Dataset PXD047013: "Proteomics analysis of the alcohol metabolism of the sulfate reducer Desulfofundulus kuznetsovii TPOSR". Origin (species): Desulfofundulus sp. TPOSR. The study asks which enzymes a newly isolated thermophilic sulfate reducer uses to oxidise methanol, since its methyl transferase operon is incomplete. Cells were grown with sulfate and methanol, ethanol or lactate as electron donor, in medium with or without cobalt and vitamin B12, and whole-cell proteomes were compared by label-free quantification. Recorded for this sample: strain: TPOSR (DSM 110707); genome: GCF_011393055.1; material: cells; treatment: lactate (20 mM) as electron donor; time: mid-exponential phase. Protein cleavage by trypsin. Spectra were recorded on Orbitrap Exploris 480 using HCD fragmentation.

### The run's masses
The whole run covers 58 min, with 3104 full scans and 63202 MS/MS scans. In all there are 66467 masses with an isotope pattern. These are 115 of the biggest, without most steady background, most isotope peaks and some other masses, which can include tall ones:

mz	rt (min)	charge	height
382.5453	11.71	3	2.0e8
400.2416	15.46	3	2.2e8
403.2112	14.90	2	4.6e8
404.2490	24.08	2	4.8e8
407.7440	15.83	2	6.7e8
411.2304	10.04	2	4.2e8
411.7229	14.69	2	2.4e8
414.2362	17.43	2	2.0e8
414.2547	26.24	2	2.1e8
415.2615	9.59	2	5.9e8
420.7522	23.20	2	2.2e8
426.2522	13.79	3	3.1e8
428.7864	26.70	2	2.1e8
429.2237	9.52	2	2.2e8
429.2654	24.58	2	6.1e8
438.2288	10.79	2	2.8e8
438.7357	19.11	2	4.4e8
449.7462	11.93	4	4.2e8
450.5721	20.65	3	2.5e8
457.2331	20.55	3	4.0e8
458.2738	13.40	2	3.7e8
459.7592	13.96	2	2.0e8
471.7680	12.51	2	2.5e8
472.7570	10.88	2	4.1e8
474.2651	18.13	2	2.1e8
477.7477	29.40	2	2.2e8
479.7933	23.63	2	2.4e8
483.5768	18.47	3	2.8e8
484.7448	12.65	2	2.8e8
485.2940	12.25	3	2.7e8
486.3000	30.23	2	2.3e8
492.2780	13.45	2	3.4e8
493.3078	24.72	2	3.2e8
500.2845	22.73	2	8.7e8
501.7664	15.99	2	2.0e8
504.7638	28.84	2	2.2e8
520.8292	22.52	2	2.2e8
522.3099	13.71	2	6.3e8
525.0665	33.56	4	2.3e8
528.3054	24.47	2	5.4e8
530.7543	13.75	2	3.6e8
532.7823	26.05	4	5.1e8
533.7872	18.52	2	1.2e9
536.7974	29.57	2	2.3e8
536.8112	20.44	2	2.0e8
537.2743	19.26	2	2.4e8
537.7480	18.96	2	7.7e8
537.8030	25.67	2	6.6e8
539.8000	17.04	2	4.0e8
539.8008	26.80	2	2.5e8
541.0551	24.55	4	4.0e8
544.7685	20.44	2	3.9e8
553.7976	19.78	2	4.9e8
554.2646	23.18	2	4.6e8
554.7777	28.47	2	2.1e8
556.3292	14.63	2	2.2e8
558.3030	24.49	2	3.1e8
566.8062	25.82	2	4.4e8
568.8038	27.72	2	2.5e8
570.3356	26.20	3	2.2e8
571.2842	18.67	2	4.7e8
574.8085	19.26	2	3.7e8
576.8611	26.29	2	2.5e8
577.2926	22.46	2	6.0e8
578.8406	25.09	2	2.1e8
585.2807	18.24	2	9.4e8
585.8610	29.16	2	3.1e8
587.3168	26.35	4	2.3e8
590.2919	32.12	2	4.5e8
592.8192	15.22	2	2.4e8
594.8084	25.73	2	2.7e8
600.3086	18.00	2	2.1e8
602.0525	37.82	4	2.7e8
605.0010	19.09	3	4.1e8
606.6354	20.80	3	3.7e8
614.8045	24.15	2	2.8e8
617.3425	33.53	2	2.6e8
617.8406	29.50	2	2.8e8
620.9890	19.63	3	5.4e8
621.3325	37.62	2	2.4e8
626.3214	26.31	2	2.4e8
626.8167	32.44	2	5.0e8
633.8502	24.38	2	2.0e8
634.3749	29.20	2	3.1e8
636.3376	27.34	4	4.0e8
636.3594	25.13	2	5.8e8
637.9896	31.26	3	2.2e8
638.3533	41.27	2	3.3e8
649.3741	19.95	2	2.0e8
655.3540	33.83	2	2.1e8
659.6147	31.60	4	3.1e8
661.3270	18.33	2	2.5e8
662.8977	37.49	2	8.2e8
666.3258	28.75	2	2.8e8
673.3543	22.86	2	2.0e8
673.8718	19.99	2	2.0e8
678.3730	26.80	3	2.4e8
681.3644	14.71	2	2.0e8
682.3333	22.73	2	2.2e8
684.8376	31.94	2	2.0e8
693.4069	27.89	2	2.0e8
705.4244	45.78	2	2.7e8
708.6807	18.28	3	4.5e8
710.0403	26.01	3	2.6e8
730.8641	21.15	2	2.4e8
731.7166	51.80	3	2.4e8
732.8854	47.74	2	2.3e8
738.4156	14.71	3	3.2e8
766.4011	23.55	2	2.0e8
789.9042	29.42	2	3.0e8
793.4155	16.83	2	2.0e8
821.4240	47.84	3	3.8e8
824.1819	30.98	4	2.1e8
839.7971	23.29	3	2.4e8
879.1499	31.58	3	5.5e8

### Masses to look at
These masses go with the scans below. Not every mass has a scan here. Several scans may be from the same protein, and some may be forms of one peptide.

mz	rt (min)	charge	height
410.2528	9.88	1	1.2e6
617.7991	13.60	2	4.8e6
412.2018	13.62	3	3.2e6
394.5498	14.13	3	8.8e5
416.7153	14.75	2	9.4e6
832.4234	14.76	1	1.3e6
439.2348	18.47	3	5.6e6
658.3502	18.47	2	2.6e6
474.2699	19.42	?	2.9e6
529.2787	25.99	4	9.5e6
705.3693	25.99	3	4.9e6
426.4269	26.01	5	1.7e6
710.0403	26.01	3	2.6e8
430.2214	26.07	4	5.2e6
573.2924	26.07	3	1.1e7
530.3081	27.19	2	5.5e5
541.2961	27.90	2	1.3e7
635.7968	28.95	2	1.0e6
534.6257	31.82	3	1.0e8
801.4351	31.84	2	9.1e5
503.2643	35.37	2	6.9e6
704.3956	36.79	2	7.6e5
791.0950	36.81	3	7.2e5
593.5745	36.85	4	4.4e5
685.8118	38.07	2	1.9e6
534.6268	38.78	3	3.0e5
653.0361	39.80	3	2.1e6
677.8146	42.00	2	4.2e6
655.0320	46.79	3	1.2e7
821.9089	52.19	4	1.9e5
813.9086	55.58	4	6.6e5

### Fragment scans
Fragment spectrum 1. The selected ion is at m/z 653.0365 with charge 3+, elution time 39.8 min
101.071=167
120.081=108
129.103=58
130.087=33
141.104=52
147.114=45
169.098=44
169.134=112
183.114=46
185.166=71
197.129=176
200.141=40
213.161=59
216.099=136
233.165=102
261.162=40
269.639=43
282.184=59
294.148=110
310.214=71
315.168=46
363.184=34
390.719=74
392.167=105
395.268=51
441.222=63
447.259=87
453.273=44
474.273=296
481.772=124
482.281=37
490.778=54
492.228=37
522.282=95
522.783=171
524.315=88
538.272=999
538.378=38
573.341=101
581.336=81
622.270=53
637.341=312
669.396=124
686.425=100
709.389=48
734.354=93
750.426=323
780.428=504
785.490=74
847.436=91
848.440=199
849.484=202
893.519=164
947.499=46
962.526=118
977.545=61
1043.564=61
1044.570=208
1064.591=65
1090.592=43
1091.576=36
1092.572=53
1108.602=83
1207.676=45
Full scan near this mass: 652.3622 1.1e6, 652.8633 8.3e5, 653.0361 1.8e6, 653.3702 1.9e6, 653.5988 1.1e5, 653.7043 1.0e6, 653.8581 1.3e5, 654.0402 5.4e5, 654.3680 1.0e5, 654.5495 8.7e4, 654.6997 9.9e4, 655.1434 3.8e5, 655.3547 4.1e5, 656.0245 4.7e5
Fragment annotation: none
Proposed peptide: not identified

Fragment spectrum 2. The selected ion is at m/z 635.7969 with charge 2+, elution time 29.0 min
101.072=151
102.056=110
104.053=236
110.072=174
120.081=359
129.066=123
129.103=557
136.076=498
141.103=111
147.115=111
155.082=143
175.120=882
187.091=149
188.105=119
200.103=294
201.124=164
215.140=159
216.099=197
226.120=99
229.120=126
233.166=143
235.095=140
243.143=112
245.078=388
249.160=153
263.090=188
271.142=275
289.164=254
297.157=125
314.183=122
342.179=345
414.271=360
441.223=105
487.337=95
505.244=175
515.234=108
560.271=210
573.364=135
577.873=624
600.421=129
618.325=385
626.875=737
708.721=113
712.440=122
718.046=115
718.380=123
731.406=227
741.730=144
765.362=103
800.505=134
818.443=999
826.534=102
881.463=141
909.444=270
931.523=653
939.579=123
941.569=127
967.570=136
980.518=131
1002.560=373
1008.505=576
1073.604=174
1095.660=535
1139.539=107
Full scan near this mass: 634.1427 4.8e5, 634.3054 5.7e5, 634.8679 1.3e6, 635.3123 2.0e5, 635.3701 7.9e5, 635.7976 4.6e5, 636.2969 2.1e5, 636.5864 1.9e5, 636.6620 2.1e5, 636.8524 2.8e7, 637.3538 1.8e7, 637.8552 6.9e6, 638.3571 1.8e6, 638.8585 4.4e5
Fragment annotation: 1139.539 -> y9; 263.090 -> b2 +MM; 909.444 -> b7; 1008.505 -> b8 +V; 245.078 -> b2-H2O; 560.271 -> b9-H2O^2; 235.095 -> a2; 102.056 -> Imm-E; 104.053 -> Imm-M; 136.076 -> Imm-Y
Proposed peptide: MMIDRYVVED
P(correct): 0.50
Other candidates: other, probability 0.50
From: Dissimilatory sulfite reductase alpha subunit (SAMN02745219_00872, A0A1M6D9M2, Desulfofundulus thermosubterraneus), if the peptide is right

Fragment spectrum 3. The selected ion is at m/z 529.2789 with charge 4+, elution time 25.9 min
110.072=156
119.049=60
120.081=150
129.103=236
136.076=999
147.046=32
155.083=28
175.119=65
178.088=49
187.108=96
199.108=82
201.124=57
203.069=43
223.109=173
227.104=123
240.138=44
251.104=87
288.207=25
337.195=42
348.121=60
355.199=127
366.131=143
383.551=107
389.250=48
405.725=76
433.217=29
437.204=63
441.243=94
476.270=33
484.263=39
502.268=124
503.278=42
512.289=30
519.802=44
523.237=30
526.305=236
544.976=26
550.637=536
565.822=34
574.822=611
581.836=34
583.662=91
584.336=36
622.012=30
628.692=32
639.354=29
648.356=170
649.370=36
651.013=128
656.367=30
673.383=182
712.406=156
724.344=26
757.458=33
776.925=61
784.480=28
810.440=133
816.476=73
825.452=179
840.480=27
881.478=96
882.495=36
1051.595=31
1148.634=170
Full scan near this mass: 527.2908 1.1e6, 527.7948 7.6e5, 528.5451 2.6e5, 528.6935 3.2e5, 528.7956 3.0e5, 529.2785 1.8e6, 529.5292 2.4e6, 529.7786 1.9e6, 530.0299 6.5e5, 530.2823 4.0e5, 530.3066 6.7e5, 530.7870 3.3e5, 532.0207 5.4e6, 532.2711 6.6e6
Fragment annotation: 175.119 -> y1 +R; 288.207 -> y2 +I; 389.250 -> y3 +T; 673.383 -> y5 +FH; 337.195 -> y5^2; 810.440 -> y6 +H; 405.725 -> y6^2; 881.478 -> y7 +A; 441.243 -> y7^2; 1148.634 -> y10 +PGI; 574.822 -> y10^2; 383.551 -> y10^3; 648.356 -> y11^2 +F; 712.406 -> y12^2 +K; 776.925 -> y13^2 +E; 825.452 -> y14^2 +P; 550.637 -> y14^3; 583.662 -> y15^3 +V; 651.013 -> y17^3 +SD; 251.104 -> b2 +YS; 366.131 -> b3 +D; 565.822 -> y10-H2O^2; 639.354 -> y11-H2O^2; 348.121 -> b3-H2O; 223.109 -> a2; 155.083 -> internal PG; 199.108 -> internal PE-CO; 203.069 -> internal SD; 227.104 -> internal PE; 355.199 -> internal PEK; 502.268 -> internal PEKF; 110.072 -> Imm-H; 120.081 -> Imm-F; 136.076 -> Imm-Y
Proposed peptide: YSDVPEKFPGIAHFHTIR
P(correct): 0.99
Other candidates: none in contention
From: Dissimilatory sulfite reductase alpha subunit (SAMN02745219_00872, A0A1M6D9M2, Desulfofundulus thermosubterraneus)

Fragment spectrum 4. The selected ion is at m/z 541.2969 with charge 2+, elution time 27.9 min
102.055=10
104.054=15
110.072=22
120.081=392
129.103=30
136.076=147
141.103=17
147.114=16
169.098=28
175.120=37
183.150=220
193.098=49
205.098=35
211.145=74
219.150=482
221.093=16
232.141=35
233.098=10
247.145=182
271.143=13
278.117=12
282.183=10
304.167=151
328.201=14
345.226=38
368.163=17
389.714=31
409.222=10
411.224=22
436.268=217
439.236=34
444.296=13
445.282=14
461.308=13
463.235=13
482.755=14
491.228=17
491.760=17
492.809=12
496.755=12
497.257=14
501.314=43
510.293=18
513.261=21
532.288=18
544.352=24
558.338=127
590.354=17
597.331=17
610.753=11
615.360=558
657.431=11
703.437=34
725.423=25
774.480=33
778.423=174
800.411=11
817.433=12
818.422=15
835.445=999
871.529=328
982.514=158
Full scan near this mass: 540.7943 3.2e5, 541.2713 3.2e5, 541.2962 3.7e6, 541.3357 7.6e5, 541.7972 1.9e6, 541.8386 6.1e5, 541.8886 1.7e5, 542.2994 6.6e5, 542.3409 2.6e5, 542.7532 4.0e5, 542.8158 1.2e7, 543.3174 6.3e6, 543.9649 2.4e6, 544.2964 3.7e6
Fragment annotation: 175.120 -> y1 +R; 232.141 -> y2 +G; 345.226 -> y3 +I; 444.296 -> y4 +V; 501.314 -> y5 +G; 558.338 -> y6 +G; 615.360 -> y7 +G; 778.423 -> y8 +Y; 389.714 -> y8^2; 835.445 -> y9 +G; 982.514 -> y10 +F; 491.760 -> y10^2; 247.145 -> b2 +VF; 304.167 -> b3 +G; 328.201 -> y3-NH3; 818.422 -> y9-NH3; 219.150 -> a2; 532.288 -> precursor-H2O^2; 193.098 -> internal GY-CO; 205.098 -> internal FG; 221.093 -> internal GY; 271.143 -> internal GGGV; 368.163 -> internal FGY; 120.081 -> Imm-F; 136.076 -> Imm-Y
Proposed peptide: VFGYGGGVIGR
P(correct): 0.99
Other candidates: none in contention
From: Dissimilatory sulfite reductase alpha subunit (SAMN02745219_00872, A0A1M6D9M2, Desulfofundulus thermosubterraneus)

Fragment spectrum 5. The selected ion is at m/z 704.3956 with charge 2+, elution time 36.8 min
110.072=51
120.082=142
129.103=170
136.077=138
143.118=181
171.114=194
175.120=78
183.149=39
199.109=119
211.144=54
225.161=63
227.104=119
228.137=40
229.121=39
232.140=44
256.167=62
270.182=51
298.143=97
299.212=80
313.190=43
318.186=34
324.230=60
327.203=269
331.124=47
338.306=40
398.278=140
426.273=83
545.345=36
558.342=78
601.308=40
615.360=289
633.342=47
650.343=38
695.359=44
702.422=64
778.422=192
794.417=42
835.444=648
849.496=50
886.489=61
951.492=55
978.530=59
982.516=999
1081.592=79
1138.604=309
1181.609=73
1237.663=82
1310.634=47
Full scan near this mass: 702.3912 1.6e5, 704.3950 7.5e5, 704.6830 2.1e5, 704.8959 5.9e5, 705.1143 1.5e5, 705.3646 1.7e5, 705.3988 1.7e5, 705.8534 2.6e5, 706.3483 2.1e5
Compared with scan 4, this peptide measures about 326.20 Da heavier. Recurring here: scan 4's y1, y2, y6, y7, y8, y9 and y10.
Fragment annotation: 175.120 -> y1 +R; 232.140 -> y2 +G; 558.342 -> y6; 615.360 -> y7 +G; 778.422 -> y8 +Y; 835.444 -> y9 +G; 982.516 -> y10 +F; 1081.592 -> y11 +V; 1138.604 -> y12 +G; 1237.663 -> y13 +V; 171.114 -> b2 +GI; 270.182 -> b3 +V; 327.203 -> b4 +G; 426.273 -> b5 +V; 143.118 -> a2; 299.212 -> a4; 398.278 -> a5; 256.167 -> internal VGV; 120.082 -> Imm-F; 136.077 -> Imm-Y
Proposed peptide: GIVGVFGYGGGVIGR
P(correct): 0.99
Other candidates: none in contention
From: Dissimilatory sulfite reductase alpha subunit (SAMN02745219_00872, A0A1M6D9M2, Desulfofundulus thermosubterraneus)

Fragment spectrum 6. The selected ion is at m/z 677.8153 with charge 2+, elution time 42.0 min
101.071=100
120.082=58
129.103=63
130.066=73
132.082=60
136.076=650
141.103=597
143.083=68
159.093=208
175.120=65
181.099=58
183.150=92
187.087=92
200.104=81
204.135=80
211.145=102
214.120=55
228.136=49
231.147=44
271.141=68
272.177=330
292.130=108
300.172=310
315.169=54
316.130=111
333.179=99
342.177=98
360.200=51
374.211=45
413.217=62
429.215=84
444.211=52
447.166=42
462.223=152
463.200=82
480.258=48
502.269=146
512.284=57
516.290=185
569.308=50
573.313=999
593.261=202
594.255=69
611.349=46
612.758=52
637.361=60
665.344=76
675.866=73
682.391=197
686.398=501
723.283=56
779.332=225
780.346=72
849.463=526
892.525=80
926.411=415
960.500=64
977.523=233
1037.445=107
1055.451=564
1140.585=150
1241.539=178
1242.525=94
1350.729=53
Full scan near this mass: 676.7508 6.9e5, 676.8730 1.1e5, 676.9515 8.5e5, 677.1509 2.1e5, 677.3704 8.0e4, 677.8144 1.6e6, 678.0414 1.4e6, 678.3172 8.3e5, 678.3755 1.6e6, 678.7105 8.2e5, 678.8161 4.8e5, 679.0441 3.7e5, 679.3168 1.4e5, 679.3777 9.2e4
Fragment annotation: 204.135 -> y2 +GK; 333.179 -> y3 +E; 462.223 -> y4 +E; 593.261 -> y5 +M; 779.332 -> y6 +W; 926.411 -> y7 +F; 1055.451 -> y8 +E; 1241.539 -> y9 +W; 300.172 -> b2 +IW; 429.215 -> b3 +E; 129.103 -> y1-H2O; 315.169 -> y3-H2O; 444.211 -> y4-H2O; 1037.445 -> y8-H2O; 612.758 -> y9-NH3^2; 272.177 -> a2; 463.200 -> internal WEF; 120.082 -> Imm-F; 159.093 -> Imm-W
Proposed peptide: IWEFWMEEGK
P(correct): 0.99
Other candidates: none in contention
From: Dissimilatory sulfite reductase alpha subunit (SAMN02745219_00872, A0A1M6D9M2, Desulfofundulus thermosubterraneus)
Another precursor seems to contribute: AAAQAVGLPLYQYLGGVNAR, charge 3, m/z 678.04; its peaks: 143.083 -> b2; 175.120 -> y1; 214.120 -> b3; 342.177 -> b4; 360.200 -> y3; 413.217 -> b5; 512.284 -> b6; 516.290 -> y5; 569.308 -> b7; 573.313 -> y6; 682.391 -> b8; 686.398 -> y7; 849.463 -> y8; 892.525 -> b10; 977.523 -> y9; 1140.585 -> y10; 1350.729 -> y12

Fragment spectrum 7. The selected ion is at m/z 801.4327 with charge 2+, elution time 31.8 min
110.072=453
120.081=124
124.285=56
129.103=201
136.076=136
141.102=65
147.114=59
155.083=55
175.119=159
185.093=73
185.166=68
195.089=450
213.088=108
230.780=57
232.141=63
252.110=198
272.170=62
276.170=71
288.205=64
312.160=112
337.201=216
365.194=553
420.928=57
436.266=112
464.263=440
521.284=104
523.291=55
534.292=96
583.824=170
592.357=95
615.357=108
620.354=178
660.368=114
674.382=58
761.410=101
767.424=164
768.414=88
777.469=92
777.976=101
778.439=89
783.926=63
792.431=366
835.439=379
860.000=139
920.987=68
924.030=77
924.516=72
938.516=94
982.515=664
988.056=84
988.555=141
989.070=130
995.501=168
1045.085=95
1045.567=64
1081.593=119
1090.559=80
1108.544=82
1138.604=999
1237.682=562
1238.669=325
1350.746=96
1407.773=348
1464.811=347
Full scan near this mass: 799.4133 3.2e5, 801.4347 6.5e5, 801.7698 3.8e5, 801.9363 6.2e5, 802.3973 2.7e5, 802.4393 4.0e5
Against scan 5, this peptide measures about 194.07 Da heavier. Recurring here: that scan's y1, y2, y7, y9, y10, y11, y12 and y13. Moved by the same mass: scan 5's b2 to 365.194 (b4 here), b3 to 464.263 (b5 here), b4 to 521.284 (b6 here), b5 to 620.354 (b7 here).
Fragment annotation: 175.119 -> y1 +R; 232.141 -> y2 +G; 615.357 -> y7; 835.439 -> y9 +GY; 982.515 -> y10 +F; 1081.593 -> y11 +V; 1138.604 -> y12 +G; 1237.682 -> y13 +V; 1350.746 -> y14 +I; 1407.773 -> y15 +G; 1464.811 -> y16 +G; 195.089 -> b2 +HG; 252.110 -> b3 +G; 365.194 -> b4 +I; 464.263 -> b5 +V; 521.284 -> b6 +G; 620.354 -> b7 +V; 767.424 -> b8 +F; 337.201 -> a4; 436.266 -> a5; 592.357 -> a7; 792.431 -> precursor-H2O^2; 110.072 -> Imm-H; 120.081 -> Imm-F; 136.076 -> Imm-Y
Proposed peptide: HGGIVGVFGYGGGVIGR
P(correct): 0.99
Other candidates: none in contention
From: Dissimilatory sulfite reductase alpha subunit (SAMN02745219_00872, A0A1M6D9M2, Desulfofundulus thermosubterraneus)

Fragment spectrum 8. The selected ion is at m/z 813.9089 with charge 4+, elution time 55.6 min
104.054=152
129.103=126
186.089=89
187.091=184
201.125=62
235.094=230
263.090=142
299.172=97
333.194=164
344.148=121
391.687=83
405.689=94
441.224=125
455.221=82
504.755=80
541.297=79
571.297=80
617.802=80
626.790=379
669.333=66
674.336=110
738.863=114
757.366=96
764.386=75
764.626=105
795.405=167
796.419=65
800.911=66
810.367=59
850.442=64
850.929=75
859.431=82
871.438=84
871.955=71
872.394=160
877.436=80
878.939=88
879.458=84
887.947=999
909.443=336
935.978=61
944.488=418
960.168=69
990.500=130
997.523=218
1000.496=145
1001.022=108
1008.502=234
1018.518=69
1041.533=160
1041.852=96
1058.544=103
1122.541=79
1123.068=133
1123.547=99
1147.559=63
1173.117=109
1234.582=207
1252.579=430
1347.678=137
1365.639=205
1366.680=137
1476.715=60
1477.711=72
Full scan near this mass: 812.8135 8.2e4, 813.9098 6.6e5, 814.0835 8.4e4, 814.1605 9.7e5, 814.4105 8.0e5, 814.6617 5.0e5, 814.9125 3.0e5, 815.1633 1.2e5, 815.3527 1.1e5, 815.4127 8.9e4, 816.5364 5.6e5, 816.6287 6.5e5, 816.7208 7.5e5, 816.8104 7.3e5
Fragment annotation: 333.194 -> y2 +WK; 571.297 -> y4 +TH; 757.366 -> y6 +GE; 872.394 -> y7 +D; 1000.496 -> y8 +K; 1147.559 -> y9 +F; 1234.582 -> y10 +S; 617.802 -> y10^2; 1347.678 -> y11 +L; 674.336 -> y11^2; 1476.715 -> y12 +E; 738.863 -> y12^2; 795.405 -> y13^2 +L; 859.431 -> y14^2 +Q; 887.947 -> y15^2 +G; 944.488 -> y16^2 +L; 1001.022 -> y17^2 +L; 1058.544 -> y18^2 +D; 1123.068 -> y19^2 +E; 997.523 -> y25^3; 263.090 -> b2 +MM; 810.367 -> b6; 405.689 -> b6^2; 909.443 -> b7 +V; 455.221 -> b7^2; 1008.502 -> b8 +V; 504.755 -> b8^2; 1252.579 -> b10 +ED; 626.790 -> b10^2; 129.103 -> y1-H2O; 850.442 -> y14-H2O^2; 850.929 -> y14-NH3^2; 878.939 -> y15-H2O^2; 935.978 -> y16-NH3^2; 990.500 -> b8-H2O; 235.094 -> a2; 186.089 -> internal GQ; 201.125 -> internal LS; 299.172 -> internal LGQ; 344.148 -> internal VED; 104.054 -> Imm-M; 1477.711 -> y12 iso1
Proposed peptide: MMIDRYVVEDLLGQLELSFKDGETHWK
P(correct): 0.99
Other candidates: none in contention
From: Dissimilatory sulfite reductase alpha subunit (SAMN02745219_00872, A0A1M6D9M2, Desulfofundulus thermosubterraneus)

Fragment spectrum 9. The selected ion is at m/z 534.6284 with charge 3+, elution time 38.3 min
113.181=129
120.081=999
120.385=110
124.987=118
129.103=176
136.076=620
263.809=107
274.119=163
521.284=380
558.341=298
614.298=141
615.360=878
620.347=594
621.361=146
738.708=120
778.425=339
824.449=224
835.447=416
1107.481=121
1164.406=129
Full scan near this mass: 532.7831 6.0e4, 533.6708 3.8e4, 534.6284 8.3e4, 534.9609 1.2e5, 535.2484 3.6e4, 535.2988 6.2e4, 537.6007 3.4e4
The same neutral mass as scan 7, at another charge, but 7 min later. Recurring here: scan 7's b6, b7, y7 and y9.
Fragment annotation: 558.341 -> y6; 615.360 -> y7 +G; 778.425 -> y8 +Y; 835.447 -> y9 +G; 521.284 -> b6; 620.347 -> b7 +V; 824.449 -> b9 +FG; 120.081 -> Imm-F; 136.076 -> Imm-Y
Proposed peptide: HGGIVGVFGYGGGVIGR
P(correct): 0.90
Other candidates: none in contention
From: Dissimilatory sulfite reductase alpha subunit (SAMN02745219_00872, A0A1M6D9M2, Desulfofundulus thermosubterraneus)

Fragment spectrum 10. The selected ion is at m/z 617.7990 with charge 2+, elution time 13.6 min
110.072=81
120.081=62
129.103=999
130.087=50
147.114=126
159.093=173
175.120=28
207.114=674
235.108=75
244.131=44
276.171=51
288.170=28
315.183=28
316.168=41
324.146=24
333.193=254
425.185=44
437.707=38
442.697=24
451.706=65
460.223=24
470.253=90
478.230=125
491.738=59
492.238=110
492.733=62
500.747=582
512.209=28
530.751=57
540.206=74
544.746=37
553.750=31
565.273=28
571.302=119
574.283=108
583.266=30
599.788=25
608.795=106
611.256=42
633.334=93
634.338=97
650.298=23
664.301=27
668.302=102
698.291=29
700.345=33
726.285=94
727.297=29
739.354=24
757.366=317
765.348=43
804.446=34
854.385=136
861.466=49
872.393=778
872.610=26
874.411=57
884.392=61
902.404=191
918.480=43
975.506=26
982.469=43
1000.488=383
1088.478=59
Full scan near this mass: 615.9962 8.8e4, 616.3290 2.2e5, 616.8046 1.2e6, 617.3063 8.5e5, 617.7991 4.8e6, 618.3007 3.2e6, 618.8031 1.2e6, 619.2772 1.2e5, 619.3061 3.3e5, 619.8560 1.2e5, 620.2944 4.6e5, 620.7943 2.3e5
Against scan 8, the neutral mass is about 2018.02 Da lighter. Recurring here: scan 8's y2, y4, y6, y7 and y8.
Fragment annotation: 147.114 -> y1 +K; 333.193 -> y2 +W; 470.253 -> y3 +H; 571.302 -> y4 +T; 700.345 -> y5 +E; 757.366 -> y6 +G; 872.393 -> y7 +D; 1000.488 -> y8 +K; 500.747 -> y8^2; 574.283 -> y9^2 +F; 235.108 -> b2 +SF; 478.230 -> b4 +KD; 664.301 -> b6 +GE; 765.348 -> b7 +T; 902.404 -> b8 +H; 451.706 -> b8^2; 1088.478 -> b9 +W; 544.746 -> b9^2; 129.103 -> y1-H2O; 130.087 -> y1-NH3; 315.183 -> y2-H2O; 316.168 -> y2-NH3; 739.354 -> y6-H2O; 854.385 -> y7-H2O; 491.738 -> y8-H2O^2; 492.238 -> y8-NH3^2; 565.273 -> y9-H2O^2; 460.223 -> b4-H2O; 884.392 -> b8-H2O; 442.697 -> b8-H2O^2; 207.114 -> a2; 874.411 -> a8; 608.795 -> precursor-H2O^2; 244.131 -> internal KD; 276.171 -> internal FK; 324.146 -> internal HW; 110.072 -> Imm-H; 120.081 -> Imm-F; 159.093 -> Imm-W
Proposed peptide: SFKDGETHWK
P(correct): 0.99
Other candidates: none in contention
From: Dissimilatory sulfite reductase alpha subunit (SAMN02745219_00872, A0A1M6D9M2, Desulfofundulus thermosubterraneus)

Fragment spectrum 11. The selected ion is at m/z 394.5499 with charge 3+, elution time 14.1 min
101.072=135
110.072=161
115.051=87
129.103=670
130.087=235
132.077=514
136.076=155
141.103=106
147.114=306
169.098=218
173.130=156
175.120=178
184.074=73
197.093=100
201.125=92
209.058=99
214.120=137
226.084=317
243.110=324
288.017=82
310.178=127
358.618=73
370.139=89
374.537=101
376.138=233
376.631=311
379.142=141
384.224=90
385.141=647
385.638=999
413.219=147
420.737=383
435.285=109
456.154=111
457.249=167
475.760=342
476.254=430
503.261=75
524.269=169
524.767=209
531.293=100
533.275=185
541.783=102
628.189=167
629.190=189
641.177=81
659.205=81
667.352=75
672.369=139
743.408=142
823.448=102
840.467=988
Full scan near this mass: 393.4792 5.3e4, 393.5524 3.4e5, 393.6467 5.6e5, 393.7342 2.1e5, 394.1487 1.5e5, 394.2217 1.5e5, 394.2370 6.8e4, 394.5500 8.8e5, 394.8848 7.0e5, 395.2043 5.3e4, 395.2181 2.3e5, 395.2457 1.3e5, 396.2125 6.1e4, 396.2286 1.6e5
Fragment annotation: 147.114 -> y1 +K; 310.178 -> y2 +Y; 457.249 -> y3 +F; 672.369 -> y5 +SK; 743.408 -> y6 +A; 840.467 -> y7 +P; 420.737 -> y7^2; 541.783 -> y9^2 +NQ; 214.120 -> b2 +VN; 129.103 -> y1-H2O; 130.087 -> y1-NH3; 823.448 -> y7-NH3; 475.760 -> y8-H2O^2; 476.254 -> y8-NH3^2; 533.275 -> y9-NH3^2; 197.093 -> b2-NH3; 384.224 -> internal PASK; 531.293 -> internal PASKF; 101.072 -> Imm-Q; 136.076 -> Imm-Y
Proposed peptide: VNQPASKFYK
P(correct): 0.99
Other candidates: none in contention
From: Dissimilatory sulfite reductase alpha subunit (SAMN02745219_00872, A0A1M6D9M2, Desulfofundulus thermosubterraneus)

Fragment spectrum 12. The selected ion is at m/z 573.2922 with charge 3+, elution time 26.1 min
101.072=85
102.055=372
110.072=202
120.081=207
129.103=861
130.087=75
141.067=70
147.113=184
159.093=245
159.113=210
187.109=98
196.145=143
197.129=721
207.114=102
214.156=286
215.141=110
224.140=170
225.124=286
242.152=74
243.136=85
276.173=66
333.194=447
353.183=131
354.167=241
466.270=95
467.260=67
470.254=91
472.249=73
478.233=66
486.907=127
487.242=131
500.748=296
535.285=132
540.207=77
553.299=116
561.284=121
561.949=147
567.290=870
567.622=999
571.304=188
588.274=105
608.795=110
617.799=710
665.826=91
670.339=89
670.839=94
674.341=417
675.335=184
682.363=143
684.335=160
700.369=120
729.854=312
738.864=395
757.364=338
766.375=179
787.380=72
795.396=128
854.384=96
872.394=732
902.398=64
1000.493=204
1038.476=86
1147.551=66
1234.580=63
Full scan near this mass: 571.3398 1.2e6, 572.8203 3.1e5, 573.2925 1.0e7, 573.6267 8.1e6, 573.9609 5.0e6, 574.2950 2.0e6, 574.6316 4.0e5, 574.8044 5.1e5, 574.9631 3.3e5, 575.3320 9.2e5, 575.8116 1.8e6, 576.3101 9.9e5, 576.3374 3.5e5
Against scan 10, this peptide measures about 483.27 Da heavier. Shared peaks include scan 10's y1, y2, y3, y6, y7, y8 and y8^2.
Fragment annotation: 147.113 -> y1 +K; 333.194 -> y2 +W; 470.254 -> y3 +H; 757.364 -> y6 +GET; 872.394 -> y7 +D; 1000.493 -> y8 +K; 500.748 -> y8^2; 1234.580 -> y10 +SF; 617.799 -> y10^2; 674.341 -> y11^2 +L; 738.864 -> y12^2 +E; 795.396 -> y13^2 +L; 242.152 -> b2 +QL; 571.304 -> b5 +ELS; 129.103 -> y1-H2O; 130.087 -> y1-NH3; 854.384 -> y7-H2O; 608.795 -> y10-H2O^2; 665.826 -> y11-NH3^2; 729.854 -> y12-H2O^2; 224.140 -> b2-H2O; 225.124 -> b2-NH3; 353.183 -> b3-H2O; 354.167 -> b3-NH3; 466.270 -> b4-H2O; 553.299 -> b5-H2O; 700.369 -> b6-H2O; 472.249 -> b8-H2O^2; 684.335 -> b12-H2O^2; 101.072 -> a1; 214.156 -> a2; 567.290 -> precursor-H2O^3; 567.622 -> precursor-NH3^3; 215.141 -> internal LE-CO; 243.136 -> internal LE; 276.173 -> internal FK; 478.233 -> internal SFKD; 102.055 -> Imm-E; 110.072 -> Imm-H; 120.081 -> Imm-F; 159.093 -> Imm-W
Proposed peptide: QLELSFKDGETHWK
P(correct): 0.99
Other candidates: none in contention
From: Dissimilatory sulfite reductase alpha subunit (SAMN02745219_00872, A0A1M6D9M2, Desulfofundulus thermosubterraneus)

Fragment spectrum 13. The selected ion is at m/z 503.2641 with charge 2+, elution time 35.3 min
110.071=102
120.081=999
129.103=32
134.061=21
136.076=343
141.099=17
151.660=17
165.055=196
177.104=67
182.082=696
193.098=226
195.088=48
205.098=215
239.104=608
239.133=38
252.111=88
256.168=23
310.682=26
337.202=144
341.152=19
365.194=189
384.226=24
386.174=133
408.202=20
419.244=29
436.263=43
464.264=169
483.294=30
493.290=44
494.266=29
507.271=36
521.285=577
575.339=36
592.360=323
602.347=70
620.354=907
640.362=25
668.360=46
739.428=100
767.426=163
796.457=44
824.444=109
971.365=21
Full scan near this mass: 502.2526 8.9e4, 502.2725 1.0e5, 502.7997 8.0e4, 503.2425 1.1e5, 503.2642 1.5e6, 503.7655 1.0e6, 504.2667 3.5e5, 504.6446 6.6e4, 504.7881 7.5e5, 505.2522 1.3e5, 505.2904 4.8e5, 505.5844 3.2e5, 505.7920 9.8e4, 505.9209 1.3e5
Compared with scan 7, the neutral mass is about 596.34 Da lighter. Recurring here: that scan's b2, b3, b4, b5, b6, b7 and b8. Shifted by that mass: scan 7's y9 to 239.104 (y2 here), y10 to 386.174 (y3 here).
Fragment annotation: 182.082 -> y1 +Y; 239.104 -> y2 +G; 386.174 -> y3 +F; 195.088 -> b2 +HG; 252.111 -> b3 +G; 365.194 -> b4 +I; 464.264 -> b5 +V; 521.285 -> b6 +G; 620.354 -> b7 +V; 310.682 -> b7^2; 767.426 -> b8 +F; 824.444 -> b9 +G; 602.347 -> b7-H2O; 337.202 -> a4; 493.290 -> a6; 592.360 -> a7; 739.428 -> a8; 177.104 -> internal FG-CO; 205.098 -> internal FG; 256.168 -> internal VGV; 110.071 -> Imm-H; 120.081 -> Imm-F; 136.076 -> Imm-Y
Proposed peptide: HGGIVGVFGY
P(correct): 0.99
Other candidates: none in contention
From: Dissimilatory sulfite reductase alpha subunit (SAMN02745219_00872, A0A1M6D9M2, Desulfofundulus thermosubterraneus)

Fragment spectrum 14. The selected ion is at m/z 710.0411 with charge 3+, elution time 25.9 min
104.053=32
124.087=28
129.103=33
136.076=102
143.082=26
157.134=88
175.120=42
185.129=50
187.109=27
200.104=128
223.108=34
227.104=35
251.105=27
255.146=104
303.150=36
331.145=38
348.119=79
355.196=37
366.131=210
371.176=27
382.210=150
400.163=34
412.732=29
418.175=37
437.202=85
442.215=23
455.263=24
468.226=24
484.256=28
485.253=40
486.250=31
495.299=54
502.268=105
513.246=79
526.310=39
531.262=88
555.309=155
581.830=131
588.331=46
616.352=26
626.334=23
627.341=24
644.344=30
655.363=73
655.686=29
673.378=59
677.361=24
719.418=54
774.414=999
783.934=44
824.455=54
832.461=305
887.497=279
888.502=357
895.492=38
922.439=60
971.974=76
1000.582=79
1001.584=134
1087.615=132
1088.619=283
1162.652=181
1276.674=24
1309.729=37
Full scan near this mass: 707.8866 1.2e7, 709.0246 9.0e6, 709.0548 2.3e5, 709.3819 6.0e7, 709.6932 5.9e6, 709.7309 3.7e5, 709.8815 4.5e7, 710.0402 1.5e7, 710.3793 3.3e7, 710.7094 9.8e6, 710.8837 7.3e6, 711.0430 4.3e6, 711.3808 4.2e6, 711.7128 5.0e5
Fragment annotation: none
Proposed peptide: no confident match

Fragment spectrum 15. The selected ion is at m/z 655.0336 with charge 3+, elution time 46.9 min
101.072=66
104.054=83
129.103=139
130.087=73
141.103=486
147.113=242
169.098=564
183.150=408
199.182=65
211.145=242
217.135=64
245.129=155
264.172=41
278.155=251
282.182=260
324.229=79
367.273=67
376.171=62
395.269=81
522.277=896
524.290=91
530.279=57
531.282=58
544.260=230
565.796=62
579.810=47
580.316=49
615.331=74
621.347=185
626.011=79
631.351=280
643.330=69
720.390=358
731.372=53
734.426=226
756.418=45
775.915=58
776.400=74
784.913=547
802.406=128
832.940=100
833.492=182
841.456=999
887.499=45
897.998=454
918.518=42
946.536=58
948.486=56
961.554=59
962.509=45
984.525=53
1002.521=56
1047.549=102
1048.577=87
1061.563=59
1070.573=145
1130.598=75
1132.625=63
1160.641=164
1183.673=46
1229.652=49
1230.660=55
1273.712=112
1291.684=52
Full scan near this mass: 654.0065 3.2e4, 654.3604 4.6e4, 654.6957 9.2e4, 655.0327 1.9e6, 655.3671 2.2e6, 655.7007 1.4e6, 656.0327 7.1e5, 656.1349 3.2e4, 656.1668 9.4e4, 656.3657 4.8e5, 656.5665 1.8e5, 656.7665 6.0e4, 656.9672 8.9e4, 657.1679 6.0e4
Fragment annotation: none
Proposed peptide: not identified

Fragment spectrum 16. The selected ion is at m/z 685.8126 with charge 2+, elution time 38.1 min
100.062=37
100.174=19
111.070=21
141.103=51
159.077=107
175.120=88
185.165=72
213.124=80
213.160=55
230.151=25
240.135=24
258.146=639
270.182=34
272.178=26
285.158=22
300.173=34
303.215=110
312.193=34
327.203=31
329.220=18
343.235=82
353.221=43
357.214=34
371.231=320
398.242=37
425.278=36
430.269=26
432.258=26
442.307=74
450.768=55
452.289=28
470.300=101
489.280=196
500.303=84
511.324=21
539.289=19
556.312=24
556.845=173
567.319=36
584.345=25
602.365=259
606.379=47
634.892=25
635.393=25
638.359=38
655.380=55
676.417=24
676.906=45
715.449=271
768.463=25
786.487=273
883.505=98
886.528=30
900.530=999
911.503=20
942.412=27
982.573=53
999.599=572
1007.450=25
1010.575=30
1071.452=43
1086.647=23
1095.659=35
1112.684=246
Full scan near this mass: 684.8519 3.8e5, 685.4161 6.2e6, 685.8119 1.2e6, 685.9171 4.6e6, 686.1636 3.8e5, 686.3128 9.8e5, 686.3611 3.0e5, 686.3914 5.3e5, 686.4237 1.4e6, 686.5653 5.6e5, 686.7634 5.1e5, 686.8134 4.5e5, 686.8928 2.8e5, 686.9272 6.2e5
Compared with scan 6, the neutral mass is about 15.99 Da heavier. Recurring here: scan 6's b2. Moved by the same mass: that scan's y7 to 942.412, y8 to 1071.452.
Fragment annotation: 942.412 -> y7; 1071.452 -> y8 +E; 300.173 -> b2 +IW; 1007.450 -> y8-CH4SO; 272.178 -> a2
Proposed peptide: IWEFWM[Oxidation]EEGK
P(correct): 0.60
Other candidates: other, probability 0.40
From: Dissimilatory sulfite reductase alpha subunit (SAMN02745219_00872, A0A1M6D9M2, Desulfofundulus thermosubterraneus), if the peptide is right

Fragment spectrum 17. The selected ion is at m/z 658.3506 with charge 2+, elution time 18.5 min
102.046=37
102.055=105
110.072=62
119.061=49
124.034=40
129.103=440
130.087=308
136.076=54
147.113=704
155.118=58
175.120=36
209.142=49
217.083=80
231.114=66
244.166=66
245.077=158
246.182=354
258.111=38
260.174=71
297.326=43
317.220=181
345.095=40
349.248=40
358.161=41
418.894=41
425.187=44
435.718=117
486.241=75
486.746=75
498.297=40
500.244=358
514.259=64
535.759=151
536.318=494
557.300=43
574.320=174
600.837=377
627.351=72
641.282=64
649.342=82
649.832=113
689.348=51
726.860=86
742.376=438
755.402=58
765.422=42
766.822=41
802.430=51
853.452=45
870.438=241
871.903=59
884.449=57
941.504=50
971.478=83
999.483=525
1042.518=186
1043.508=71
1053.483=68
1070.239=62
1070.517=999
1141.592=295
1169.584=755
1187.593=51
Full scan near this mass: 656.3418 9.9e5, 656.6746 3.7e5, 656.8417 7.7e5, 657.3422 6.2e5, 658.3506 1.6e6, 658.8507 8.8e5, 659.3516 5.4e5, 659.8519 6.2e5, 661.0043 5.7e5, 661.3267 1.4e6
Fragment annotation: 147.113 -> y1 +K; 246.182 -> y2 +V; 317.220 -> y3 +A; 574.320 -> y5 +QE; 689.348 -> y6 +D; 802.430 -> y7 +I; 536.318 -> y9^2 +IR; 600.837 -> y10^2 +E; 245.077 -> b2 +DE; 358.161 -> b3 +I; 514.259 -> b4 +R; 627.351 -> b5 +I; 742.376 -> b6 +D; 870.438 -> b7 +Q; 435.718 -> b7^2; 999.483 -> b8 +E; 500.244 -> b8^2; 1070.517 -> b9 +A; 535.759 -> b9^2; 1169.584 -> b10 +V; 129.103 -> y1-H2O; 130.087 -> y1-NH3; 557.300 -> y5-NH3; 941.504 -> y8-NH3; 1053.483 -> b9-NH3; 217.083 -> a2; 971.478 -> a8; 1042.518 -> a9; 1141.592 -> a10; 649.342 -> precursor-H2O^2; 649.832 -> precursor-NH3^2; 258.111 -> internal QE; 102.055 -> Imm-E
Proposed peptide: DEIRIDQEAVK
P(correct): 0.99
Other candidates: none in contention
From: Dissimilatory sulfite reductase alpha subunit (SAMN02745219_00872, A0A1M6D9M2, Desulfofundulus thermosubterraneus)

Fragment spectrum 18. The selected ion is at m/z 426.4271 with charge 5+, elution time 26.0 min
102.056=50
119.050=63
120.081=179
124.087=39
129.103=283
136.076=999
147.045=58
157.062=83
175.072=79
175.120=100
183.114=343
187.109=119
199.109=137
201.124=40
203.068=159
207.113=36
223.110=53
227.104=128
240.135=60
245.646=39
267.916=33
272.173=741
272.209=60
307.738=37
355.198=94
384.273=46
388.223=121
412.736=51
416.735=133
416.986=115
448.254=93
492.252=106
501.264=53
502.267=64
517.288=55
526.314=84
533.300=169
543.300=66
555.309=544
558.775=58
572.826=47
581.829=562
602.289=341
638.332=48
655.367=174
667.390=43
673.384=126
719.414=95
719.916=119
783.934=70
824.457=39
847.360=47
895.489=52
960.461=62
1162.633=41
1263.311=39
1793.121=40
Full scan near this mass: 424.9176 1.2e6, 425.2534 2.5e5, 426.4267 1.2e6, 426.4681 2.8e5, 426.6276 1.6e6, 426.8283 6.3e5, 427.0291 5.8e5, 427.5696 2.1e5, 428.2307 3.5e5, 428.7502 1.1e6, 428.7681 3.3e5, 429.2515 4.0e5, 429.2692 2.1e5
Fragment annotation: none
Proposed peptide: unidentified

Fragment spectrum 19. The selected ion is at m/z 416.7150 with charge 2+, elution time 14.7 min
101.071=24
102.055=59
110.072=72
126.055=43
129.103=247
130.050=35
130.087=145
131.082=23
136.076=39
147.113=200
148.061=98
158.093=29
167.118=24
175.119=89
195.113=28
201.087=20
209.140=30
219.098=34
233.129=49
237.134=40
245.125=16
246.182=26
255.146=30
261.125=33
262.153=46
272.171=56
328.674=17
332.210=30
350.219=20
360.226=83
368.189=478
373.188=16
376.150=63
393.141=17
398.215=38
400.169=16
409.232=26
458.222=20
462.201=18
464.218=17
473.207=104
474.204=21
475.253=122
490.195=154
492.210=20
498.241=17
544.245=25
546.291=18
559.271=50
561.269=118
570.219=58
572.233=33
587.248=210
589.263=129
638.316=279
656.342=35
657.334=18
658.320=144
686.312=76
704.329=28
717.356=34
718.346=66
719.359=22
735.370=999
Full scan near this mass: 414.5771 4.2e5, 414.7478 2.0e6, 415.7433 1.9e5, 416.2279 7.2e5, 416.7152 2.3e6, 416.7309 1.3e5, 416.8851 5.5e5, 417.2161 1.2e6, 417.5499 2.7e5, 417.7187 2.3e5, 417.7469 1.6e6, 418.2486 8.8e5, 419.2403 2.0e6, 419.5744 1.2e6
Fragment annotation: 147.113 -> y1 +K; 246.182 -> y2 +V; 360.226 -> y3 +N; 475.253 -> y4 +D; 638.316 -> y5 +Y; 735.370 -> y6 +P; 368.189 -> y6^2; 195.113 -> b2 +PP; 473.207 -> b4 +YD; 587.248 -> b5 +N; 686.312 -> b6 +V; 129.103 -> y1-H2O; 130.087 -> y1-NH3; 458.222 -> y4-NH3; 717.356 -> y6-H2O; 718.346 -> y6-NH3; 570.219 -> b5-NH3; 167.118 -> a2; 658.320 -> a6; 233.129 -> internal PY-CO; 261.125 -> internal PY; 376.150 -> internal PYD; 393.141 -> internal YDN; 490.195 -> internal PYDN; 492.210 -> internal YDNV; 589.263 -> internal PYDNV; 136.076 -> Imm-Y
Proposed peptide: PPYDNVK
P(correct): 0.99
Other candidates: none in contention
From: Dissimilatory sulfite reductase alpha subunit (SAMN02745219_00872, A0A1M6D9M2, Desulfofundulus thermosubterraneus)

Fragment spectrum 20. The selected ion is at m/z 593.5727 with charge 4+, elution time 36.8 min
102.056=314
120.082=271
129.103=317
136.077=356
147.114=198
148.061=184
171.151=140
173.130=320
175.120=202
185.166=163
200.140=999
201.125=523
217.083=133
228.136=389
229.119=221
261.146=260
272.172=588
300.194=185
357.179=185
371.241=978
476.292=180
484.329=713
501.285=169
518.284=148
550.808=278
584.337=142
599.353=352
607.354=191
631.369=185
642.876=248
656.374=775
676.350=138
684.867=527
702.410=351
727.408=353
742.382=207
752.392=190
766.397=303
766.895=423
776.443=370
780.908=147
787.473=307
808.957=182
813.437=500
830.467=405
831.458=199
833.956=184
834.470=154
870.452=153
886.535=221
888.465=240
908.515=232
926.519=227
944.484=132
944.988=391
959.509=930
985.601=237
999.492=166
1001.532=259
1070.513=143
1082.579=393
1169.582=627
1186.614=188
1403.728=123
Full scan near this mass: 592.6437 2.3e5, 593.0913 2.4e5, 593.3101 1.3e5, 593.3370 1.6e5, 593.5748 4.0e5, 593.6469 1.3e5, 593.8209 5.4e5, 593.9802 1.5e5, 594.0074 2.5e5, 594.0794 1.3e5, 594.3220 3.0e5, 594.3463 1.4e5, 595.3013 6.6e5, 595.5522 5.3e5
Relative to scan 17, this peptide measures about 1055.58 Da heavier. The peaks in common include scan 17's b6, b8, b9 and b10.
Fragment annotation: 175.120 -> y1 +R; 272.172 -> y2 +P; 371.241 -> y3 +V; 484.329 -> y4 +I; 599.353 -> y5 +D; 656.374 -> y6 +G; 727.408 -> y7 +A; 501.285 -> y14^3; 742.382 -> b6; 999.492 -> b8 +QE; 1070.513 -> b9 +A; 1169.582 -> b10 +V; 684.867 -> b12^2 +KA; 766.397 -> b13^2 +Y; 944.484 -> b17^2; 642.876 -> y12-NH3^2; 676.350 -> b12-NH3^2; 217.083 -> a2; 357.179 -> internal IDQ; 476.292 -> internal KAYI; 102.056 -> Imm-E; 136.077 -> Imm-Y; 766.895 -> b13^2 iso1
Proposed peptide: DEIRIDQEAVKAYIAGDIVPR
P(correct): 0.99
Other candidates: none in contention
From: Dissimilatory sulfite reductase alpha subunit (SAMN02745219_00872, A0A1M6D9M2, Desulfofundulus thermosubterraneus)
Another precursor seems to contribute: TVVVAVETLVR, charge 2, m/z 593.37; its peaks: 201.125 -> b2; 300.194 -> b3; 787.473 -> y7; 886.535 -> y8; 985.601 -> y9

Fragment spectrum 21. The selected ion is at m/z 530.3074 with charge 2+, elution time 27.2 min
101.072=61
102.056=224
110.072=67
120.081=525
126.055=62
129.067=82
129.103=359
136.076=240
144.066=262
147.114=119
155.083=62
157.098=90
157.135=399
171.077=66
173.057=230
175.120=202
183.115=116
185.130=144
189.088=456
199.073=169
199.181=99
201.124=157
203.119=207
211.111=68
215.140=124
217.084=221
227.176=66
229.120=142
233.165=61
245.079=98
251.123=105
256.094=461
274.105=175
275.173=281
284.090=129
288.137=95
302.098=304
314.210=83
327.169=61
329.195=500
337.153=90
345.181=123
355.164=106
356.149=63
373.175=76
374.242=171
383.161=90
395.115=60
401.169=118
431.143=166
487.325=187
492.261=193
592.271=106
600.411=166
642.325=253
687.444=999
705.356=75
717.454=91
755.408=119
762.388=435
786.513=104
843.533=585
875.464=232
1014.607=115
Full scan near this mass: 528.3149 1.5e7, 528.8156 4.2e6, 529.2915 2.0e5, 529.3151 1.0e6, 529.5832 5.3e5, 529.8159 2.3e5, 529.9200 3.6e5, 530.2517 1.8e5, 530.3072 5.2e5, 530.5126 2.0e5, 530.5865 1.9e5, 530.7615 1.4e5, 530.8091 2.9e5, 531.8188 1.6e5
Fragment annotation: 147.114 -> y1 +K; 275.173 -> y3 +GA; 374.242 -> y4 +V; 487.325 -> y5 +L; 600.411 -> y6 +L; 687.444 -> y7 +S; 786.513 -> y8 +V; 843.533 -> y9 +G; 217.084 -> b2 +DT; 274.105 -> b3 +G; 373.175 -> b4 +V; 129.103 -> y1-H2O; 201.124 -> y2-NH3; 199.073 -> b2-H2O; 256.094 -> b3-H2O; 355.164 -> b4-H2O; 189.088 -> a2; 345.181 -> a4; 314.210 -> internal SLL
Proposed peptide: DTGVSLLVGAK
P(correct): 0.50
Other candidates: DTGVSILVGAK, probability 0.50
I/L variants: identical fragment masses.
From: Dissimilatory sulfite reductase alpha subunit (SAMN02745219_00872, A0A1M6D9M2, Desulfofundulus thermosubterraneus)

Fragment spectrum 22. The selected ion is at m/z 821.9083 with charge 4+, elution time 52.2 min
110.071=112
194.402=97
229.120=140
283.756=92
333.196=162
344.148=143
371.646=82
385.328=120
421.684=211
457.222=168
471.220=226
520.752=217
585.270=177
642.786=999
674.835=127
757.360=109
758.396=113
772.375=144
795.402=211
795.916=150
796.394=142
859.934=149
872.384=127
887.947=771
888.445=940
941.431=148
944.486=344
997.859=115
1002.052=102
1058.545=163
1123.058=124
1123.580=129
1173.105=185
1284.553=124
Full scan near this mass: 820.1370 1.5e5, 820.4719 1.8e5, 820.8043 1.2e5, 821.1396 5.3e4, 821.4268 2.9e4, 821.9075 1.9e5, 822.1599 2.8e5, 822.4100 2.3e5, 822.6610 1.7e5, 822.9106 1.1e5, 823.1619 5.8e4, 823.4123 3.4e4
Against scan 8, the neutral mass is about 32.00 Da heavier. Recurring here: scan 8's y2, y6, y7, y13^2, y15^2, y16^2, y18^2 and y19^2. Shifted by that mass, divided by the ion's charge: that scan's b6^2 to 421.684, b7 to 941.431, b7^2 to 471.220, b8^2 to 520.752, b10 to 1284.553.
Fragment annotation: 333.196 -> y2 +WK; 757.360 -> y6; 872.384 -> y7 +D; 795.402 -> y13^2; 887.947 -> y15^2 +GQ; 944.486 -> y16^2 +L; 1058.545 -> y18^2 +DL; 1123.058 -> y19^2 +E; 421.684 -> b6^2; 941.431 -> b7 +V; 471.220 -> b7^2; 520.752 -> b8^2 +V; 585.270 -> b9^2 +E; 1284.553 -> b10 +D; 642.786 -> b10^2; 229.120 -> internal ID; 344.148 -> internal VED; 110.071 -> Imm-H; 888.445 -> y15^2 iso1
Proposed peptide: M[Oxidation]M[Oxidation]IDRYVVEDLLGQLELSFKDGETHWK
P(correct): 0.90
Other candidates: none in contention
From: Dissimilatory sulfite reductase alpha subunit (SAMN02745219_00872, A0A1M6D9M2, Desulfofundulus thermosubterraneus)

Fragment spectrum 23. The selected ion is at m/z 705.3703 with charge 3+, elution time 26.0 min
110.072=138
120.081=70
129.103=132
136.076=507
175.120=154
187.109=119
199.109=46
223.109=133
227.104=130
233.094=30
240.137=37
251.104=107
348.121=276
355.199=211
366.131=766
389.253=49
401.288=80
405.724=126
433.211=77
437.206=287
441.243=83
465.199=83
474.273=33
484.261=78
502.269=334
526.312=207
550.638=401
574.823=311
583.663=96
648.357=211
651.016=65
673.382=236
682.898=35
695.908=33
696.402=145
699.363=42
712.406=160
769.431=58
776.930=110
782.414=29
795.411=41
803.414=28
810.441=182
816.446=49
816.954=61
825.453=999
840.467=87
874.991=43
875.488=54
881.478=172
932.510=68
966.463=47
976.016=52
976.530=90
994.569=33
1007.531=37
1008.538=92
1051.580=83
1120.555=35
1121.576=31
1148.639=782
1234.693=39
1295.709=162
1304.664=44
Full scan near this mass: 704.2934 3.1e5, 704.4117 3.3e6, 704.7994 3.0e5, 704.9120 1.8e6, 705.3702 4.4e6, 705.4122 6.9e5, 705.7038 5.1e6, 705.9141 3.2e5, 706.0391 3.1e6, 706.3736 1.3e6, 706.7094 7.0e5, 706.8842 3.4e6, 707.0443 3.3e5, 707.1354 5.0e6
Same neutral mass as scan 3, at another charge and at about the same time. The peaks in common include scan 3's y10, y10^2, y11^2, y12^2, y13^2, y14^2, y15^3 and y17^3.
Fragment annotation: 175.120 -> y1 +R; 389.253 -> y3 +TI; 526.312 -> y4 +H; 673.382 -> y5 +F; 810.441 -> y6 +H; 405.724 -> y6^2; 881.478 -> y7 +A; 441.243 -> y7^2; 994.569 -> y8 +I; 1051.580 -> y9 +G; 1148.639 -> y10 +P; 574.823 -> y10^2; 1295.709 -> y11 +F; 648.357 -> y11^2; 712.406 -> y12^2 +K; 776.930 -> y13^2 +E; 825.453 -> y14^2 +P; 874.991 -> y15^2 +V; 583.663 -> y15^3; 932.510 -> y16^2 +D; 976.016 -> y17^2 +S; 651.016 -> y17^3; 251.104 -> b2 +YS; 366.131 -> b3 +D; 465.199 -> b4 +V; 966.463 -> b8; 1304.664 -> b12; 816.446 -> y14-H2O^2; 233.094 -> b2-H2O; 348.121 -> b3-H2O; 223.109 -> a2; 437.206 -> a4; 699.363 -> precursor-H2O^3; 199.109 -> internal PE-CO; 227.104 -> internal PE; 355.199 -> internal PEK; 502.269 -> internal PEKF; 110.072 -> Imm-H; 120.081 -> Imm-F; 136.076 -> Imm-Y; 816.954 -> y14-H2O^2 iso1; 875.488 -> y15^2 iso1
Proposed peptide: YSDVPEKFPGIAHFHTIR
P(correct): 0.99
Other candidates: none in contention
From: Dissimilatory sulfite reductase alpha subunit (SAMN02745219_00872, A0A1M6D9M2, Desulfofundulus thermosubterraneus)

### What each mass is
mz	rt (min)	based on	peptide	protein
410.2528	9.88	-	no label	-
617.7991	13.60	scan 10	SFKDGETHWK	Dissimilatory sulfite reductase alpha subunit (A0A1M6D9M2)
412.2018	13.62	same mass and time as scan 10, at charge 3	SFKDGETHWK	Dissimilatory sulfite reductase alpha subunit (A0A1M6D9M2)
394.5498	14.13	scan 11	VNQPASKFYK	Dissimilatory sulfite reductase alpha subunit (A0A1M6D9M2)
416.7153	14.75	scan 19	PPYDNVK	Dissimilatory sulfite reductase alpha subunit (A0A1M6D9M2)
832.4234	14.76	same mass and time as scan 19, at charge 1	PPYDNVK	Dissimilatory sulfite reductase alpha subunit (A0A1M6D9M2)
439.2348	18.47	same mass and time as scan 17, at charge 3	DEIRIDQEAVK	Dissimilatory sulfite reductase alpha subunit (A0A1M6D9M2)
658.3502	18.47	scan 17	DEIRIDQEAVK	Dissimilatory sulfite reductase alpha subunit (A0A1M6D9M2)
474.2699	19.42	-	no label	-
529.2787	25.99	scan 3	YSDVPEKFPGIAHFHTIR	Dissimilatory sulfite reductase alpha subunit (A0A1M6D9M2)
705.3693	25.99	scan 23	YSDVPEKFPGIAHFHTIR	Dissimilatory sulfite reductase alpha subunit (A0A1M6D9M2)
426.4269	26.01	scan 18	no label	-
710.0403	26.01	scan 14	no label	-
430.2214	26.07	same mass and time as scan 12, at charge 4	QLELSFKDGETHWK	Dissimilatory sulfite reductase alpha subunit (A0A1M6D9M2)
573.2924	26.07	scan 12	QLELSFKDGETHWK	Dissimilatory sulfite reductase alpha subunit (A0A1M6D9M2)
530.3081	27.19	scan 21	DTGVSLLVGAK (I or L uncertain)	Dissimilatory sulfite reductase alpha subunit (A0A1M6D9M2)
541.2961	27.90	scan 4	VFGYGGGVIGR	Dissimilatory sulfite reductase alpha subunit (A0A1M6D9M2)
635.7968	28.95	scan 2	MMIDRYVVED (only a guess)	Dissimilatory sulfite reductase alpha subunit (A0A1M6D9M2), if the peptide is right
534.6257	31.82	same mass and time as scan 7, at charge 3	HGGIVGVFGYGGGVIGR	Dissimilatory sulfite reductase alpha subunit (A0A1M6D9M2)
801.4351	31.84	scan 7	HGGIVGVFGYGGGVIGR	Dissimilatory sulfite reductase alpha subunit (A0A1M6D9M2)
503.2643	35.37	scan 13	HGGIVGVFGY	Dissimilatory sulfite reductase alpha subunit (A0A1M6D9M2)
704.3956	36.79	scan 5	GIVGVFGYGGGVIGR	Dissimilatory sulfite reductase alpha subunit (A0A1M6D9M2)
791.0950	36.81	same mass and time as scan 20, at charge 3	DEIRIDQEAVKAYIAGDIVPR	Dissimilatory sulfite reductase alpha subunit (A0A1M6D9M2)
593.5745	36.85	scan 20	DEIRIDQEAVKAYIAGDIVPR	Dissimilatory sulfite reductase alpha subunit (A0A1M6D9M2)
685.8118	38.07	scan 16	IWEFWM[Oxidation]EEGK (uncertain)	Dissimilatory sulfite reductase alpha subunit (A0A1M6D9M2), if the peptide is right
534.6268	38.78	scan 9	HGGIVGVFGYGGGVIGR	Dissimilatory sulfite reductase alpha subunit (A0A1M6D9M2)
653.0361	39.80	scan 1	no label	-
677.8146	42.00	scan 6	IWEFWMEEGK	Dissimilatory sulfite reductase alpha subunit (A0A1M6D9M2)
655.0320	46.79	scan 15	no label	-
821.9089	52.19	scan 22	M[Oxidation]M[Oxidation]IDRYVVEDLLGQLELSFKDGETHWK	Dissimilatory sulfite reductase alpha subunit (A0A1M6D9M2)
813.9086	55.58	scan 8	MMIDRYVVEDLLGQLELSFKDGETHWK	Dissimilatory sulfite reductase alpha subunit (A0A1M6D9M2)

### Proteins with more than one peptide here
- Scans 3, 4, 5, 6, 7, 8, 9, 10, 11, 12, 13, 17, 19, 20, 21, 22 and 23: 14 peptides of Dissimilatory sulfite reductase alpha subunit (SAMN02745219_00872, A0A1M6D9M2, Desulfofundulus thermosubterraneus). These scans cover residues 74-145, 276-296, 356-366, 387-393 and 399-408 of its 471 residues. Scans 2 and 16 may belong here too.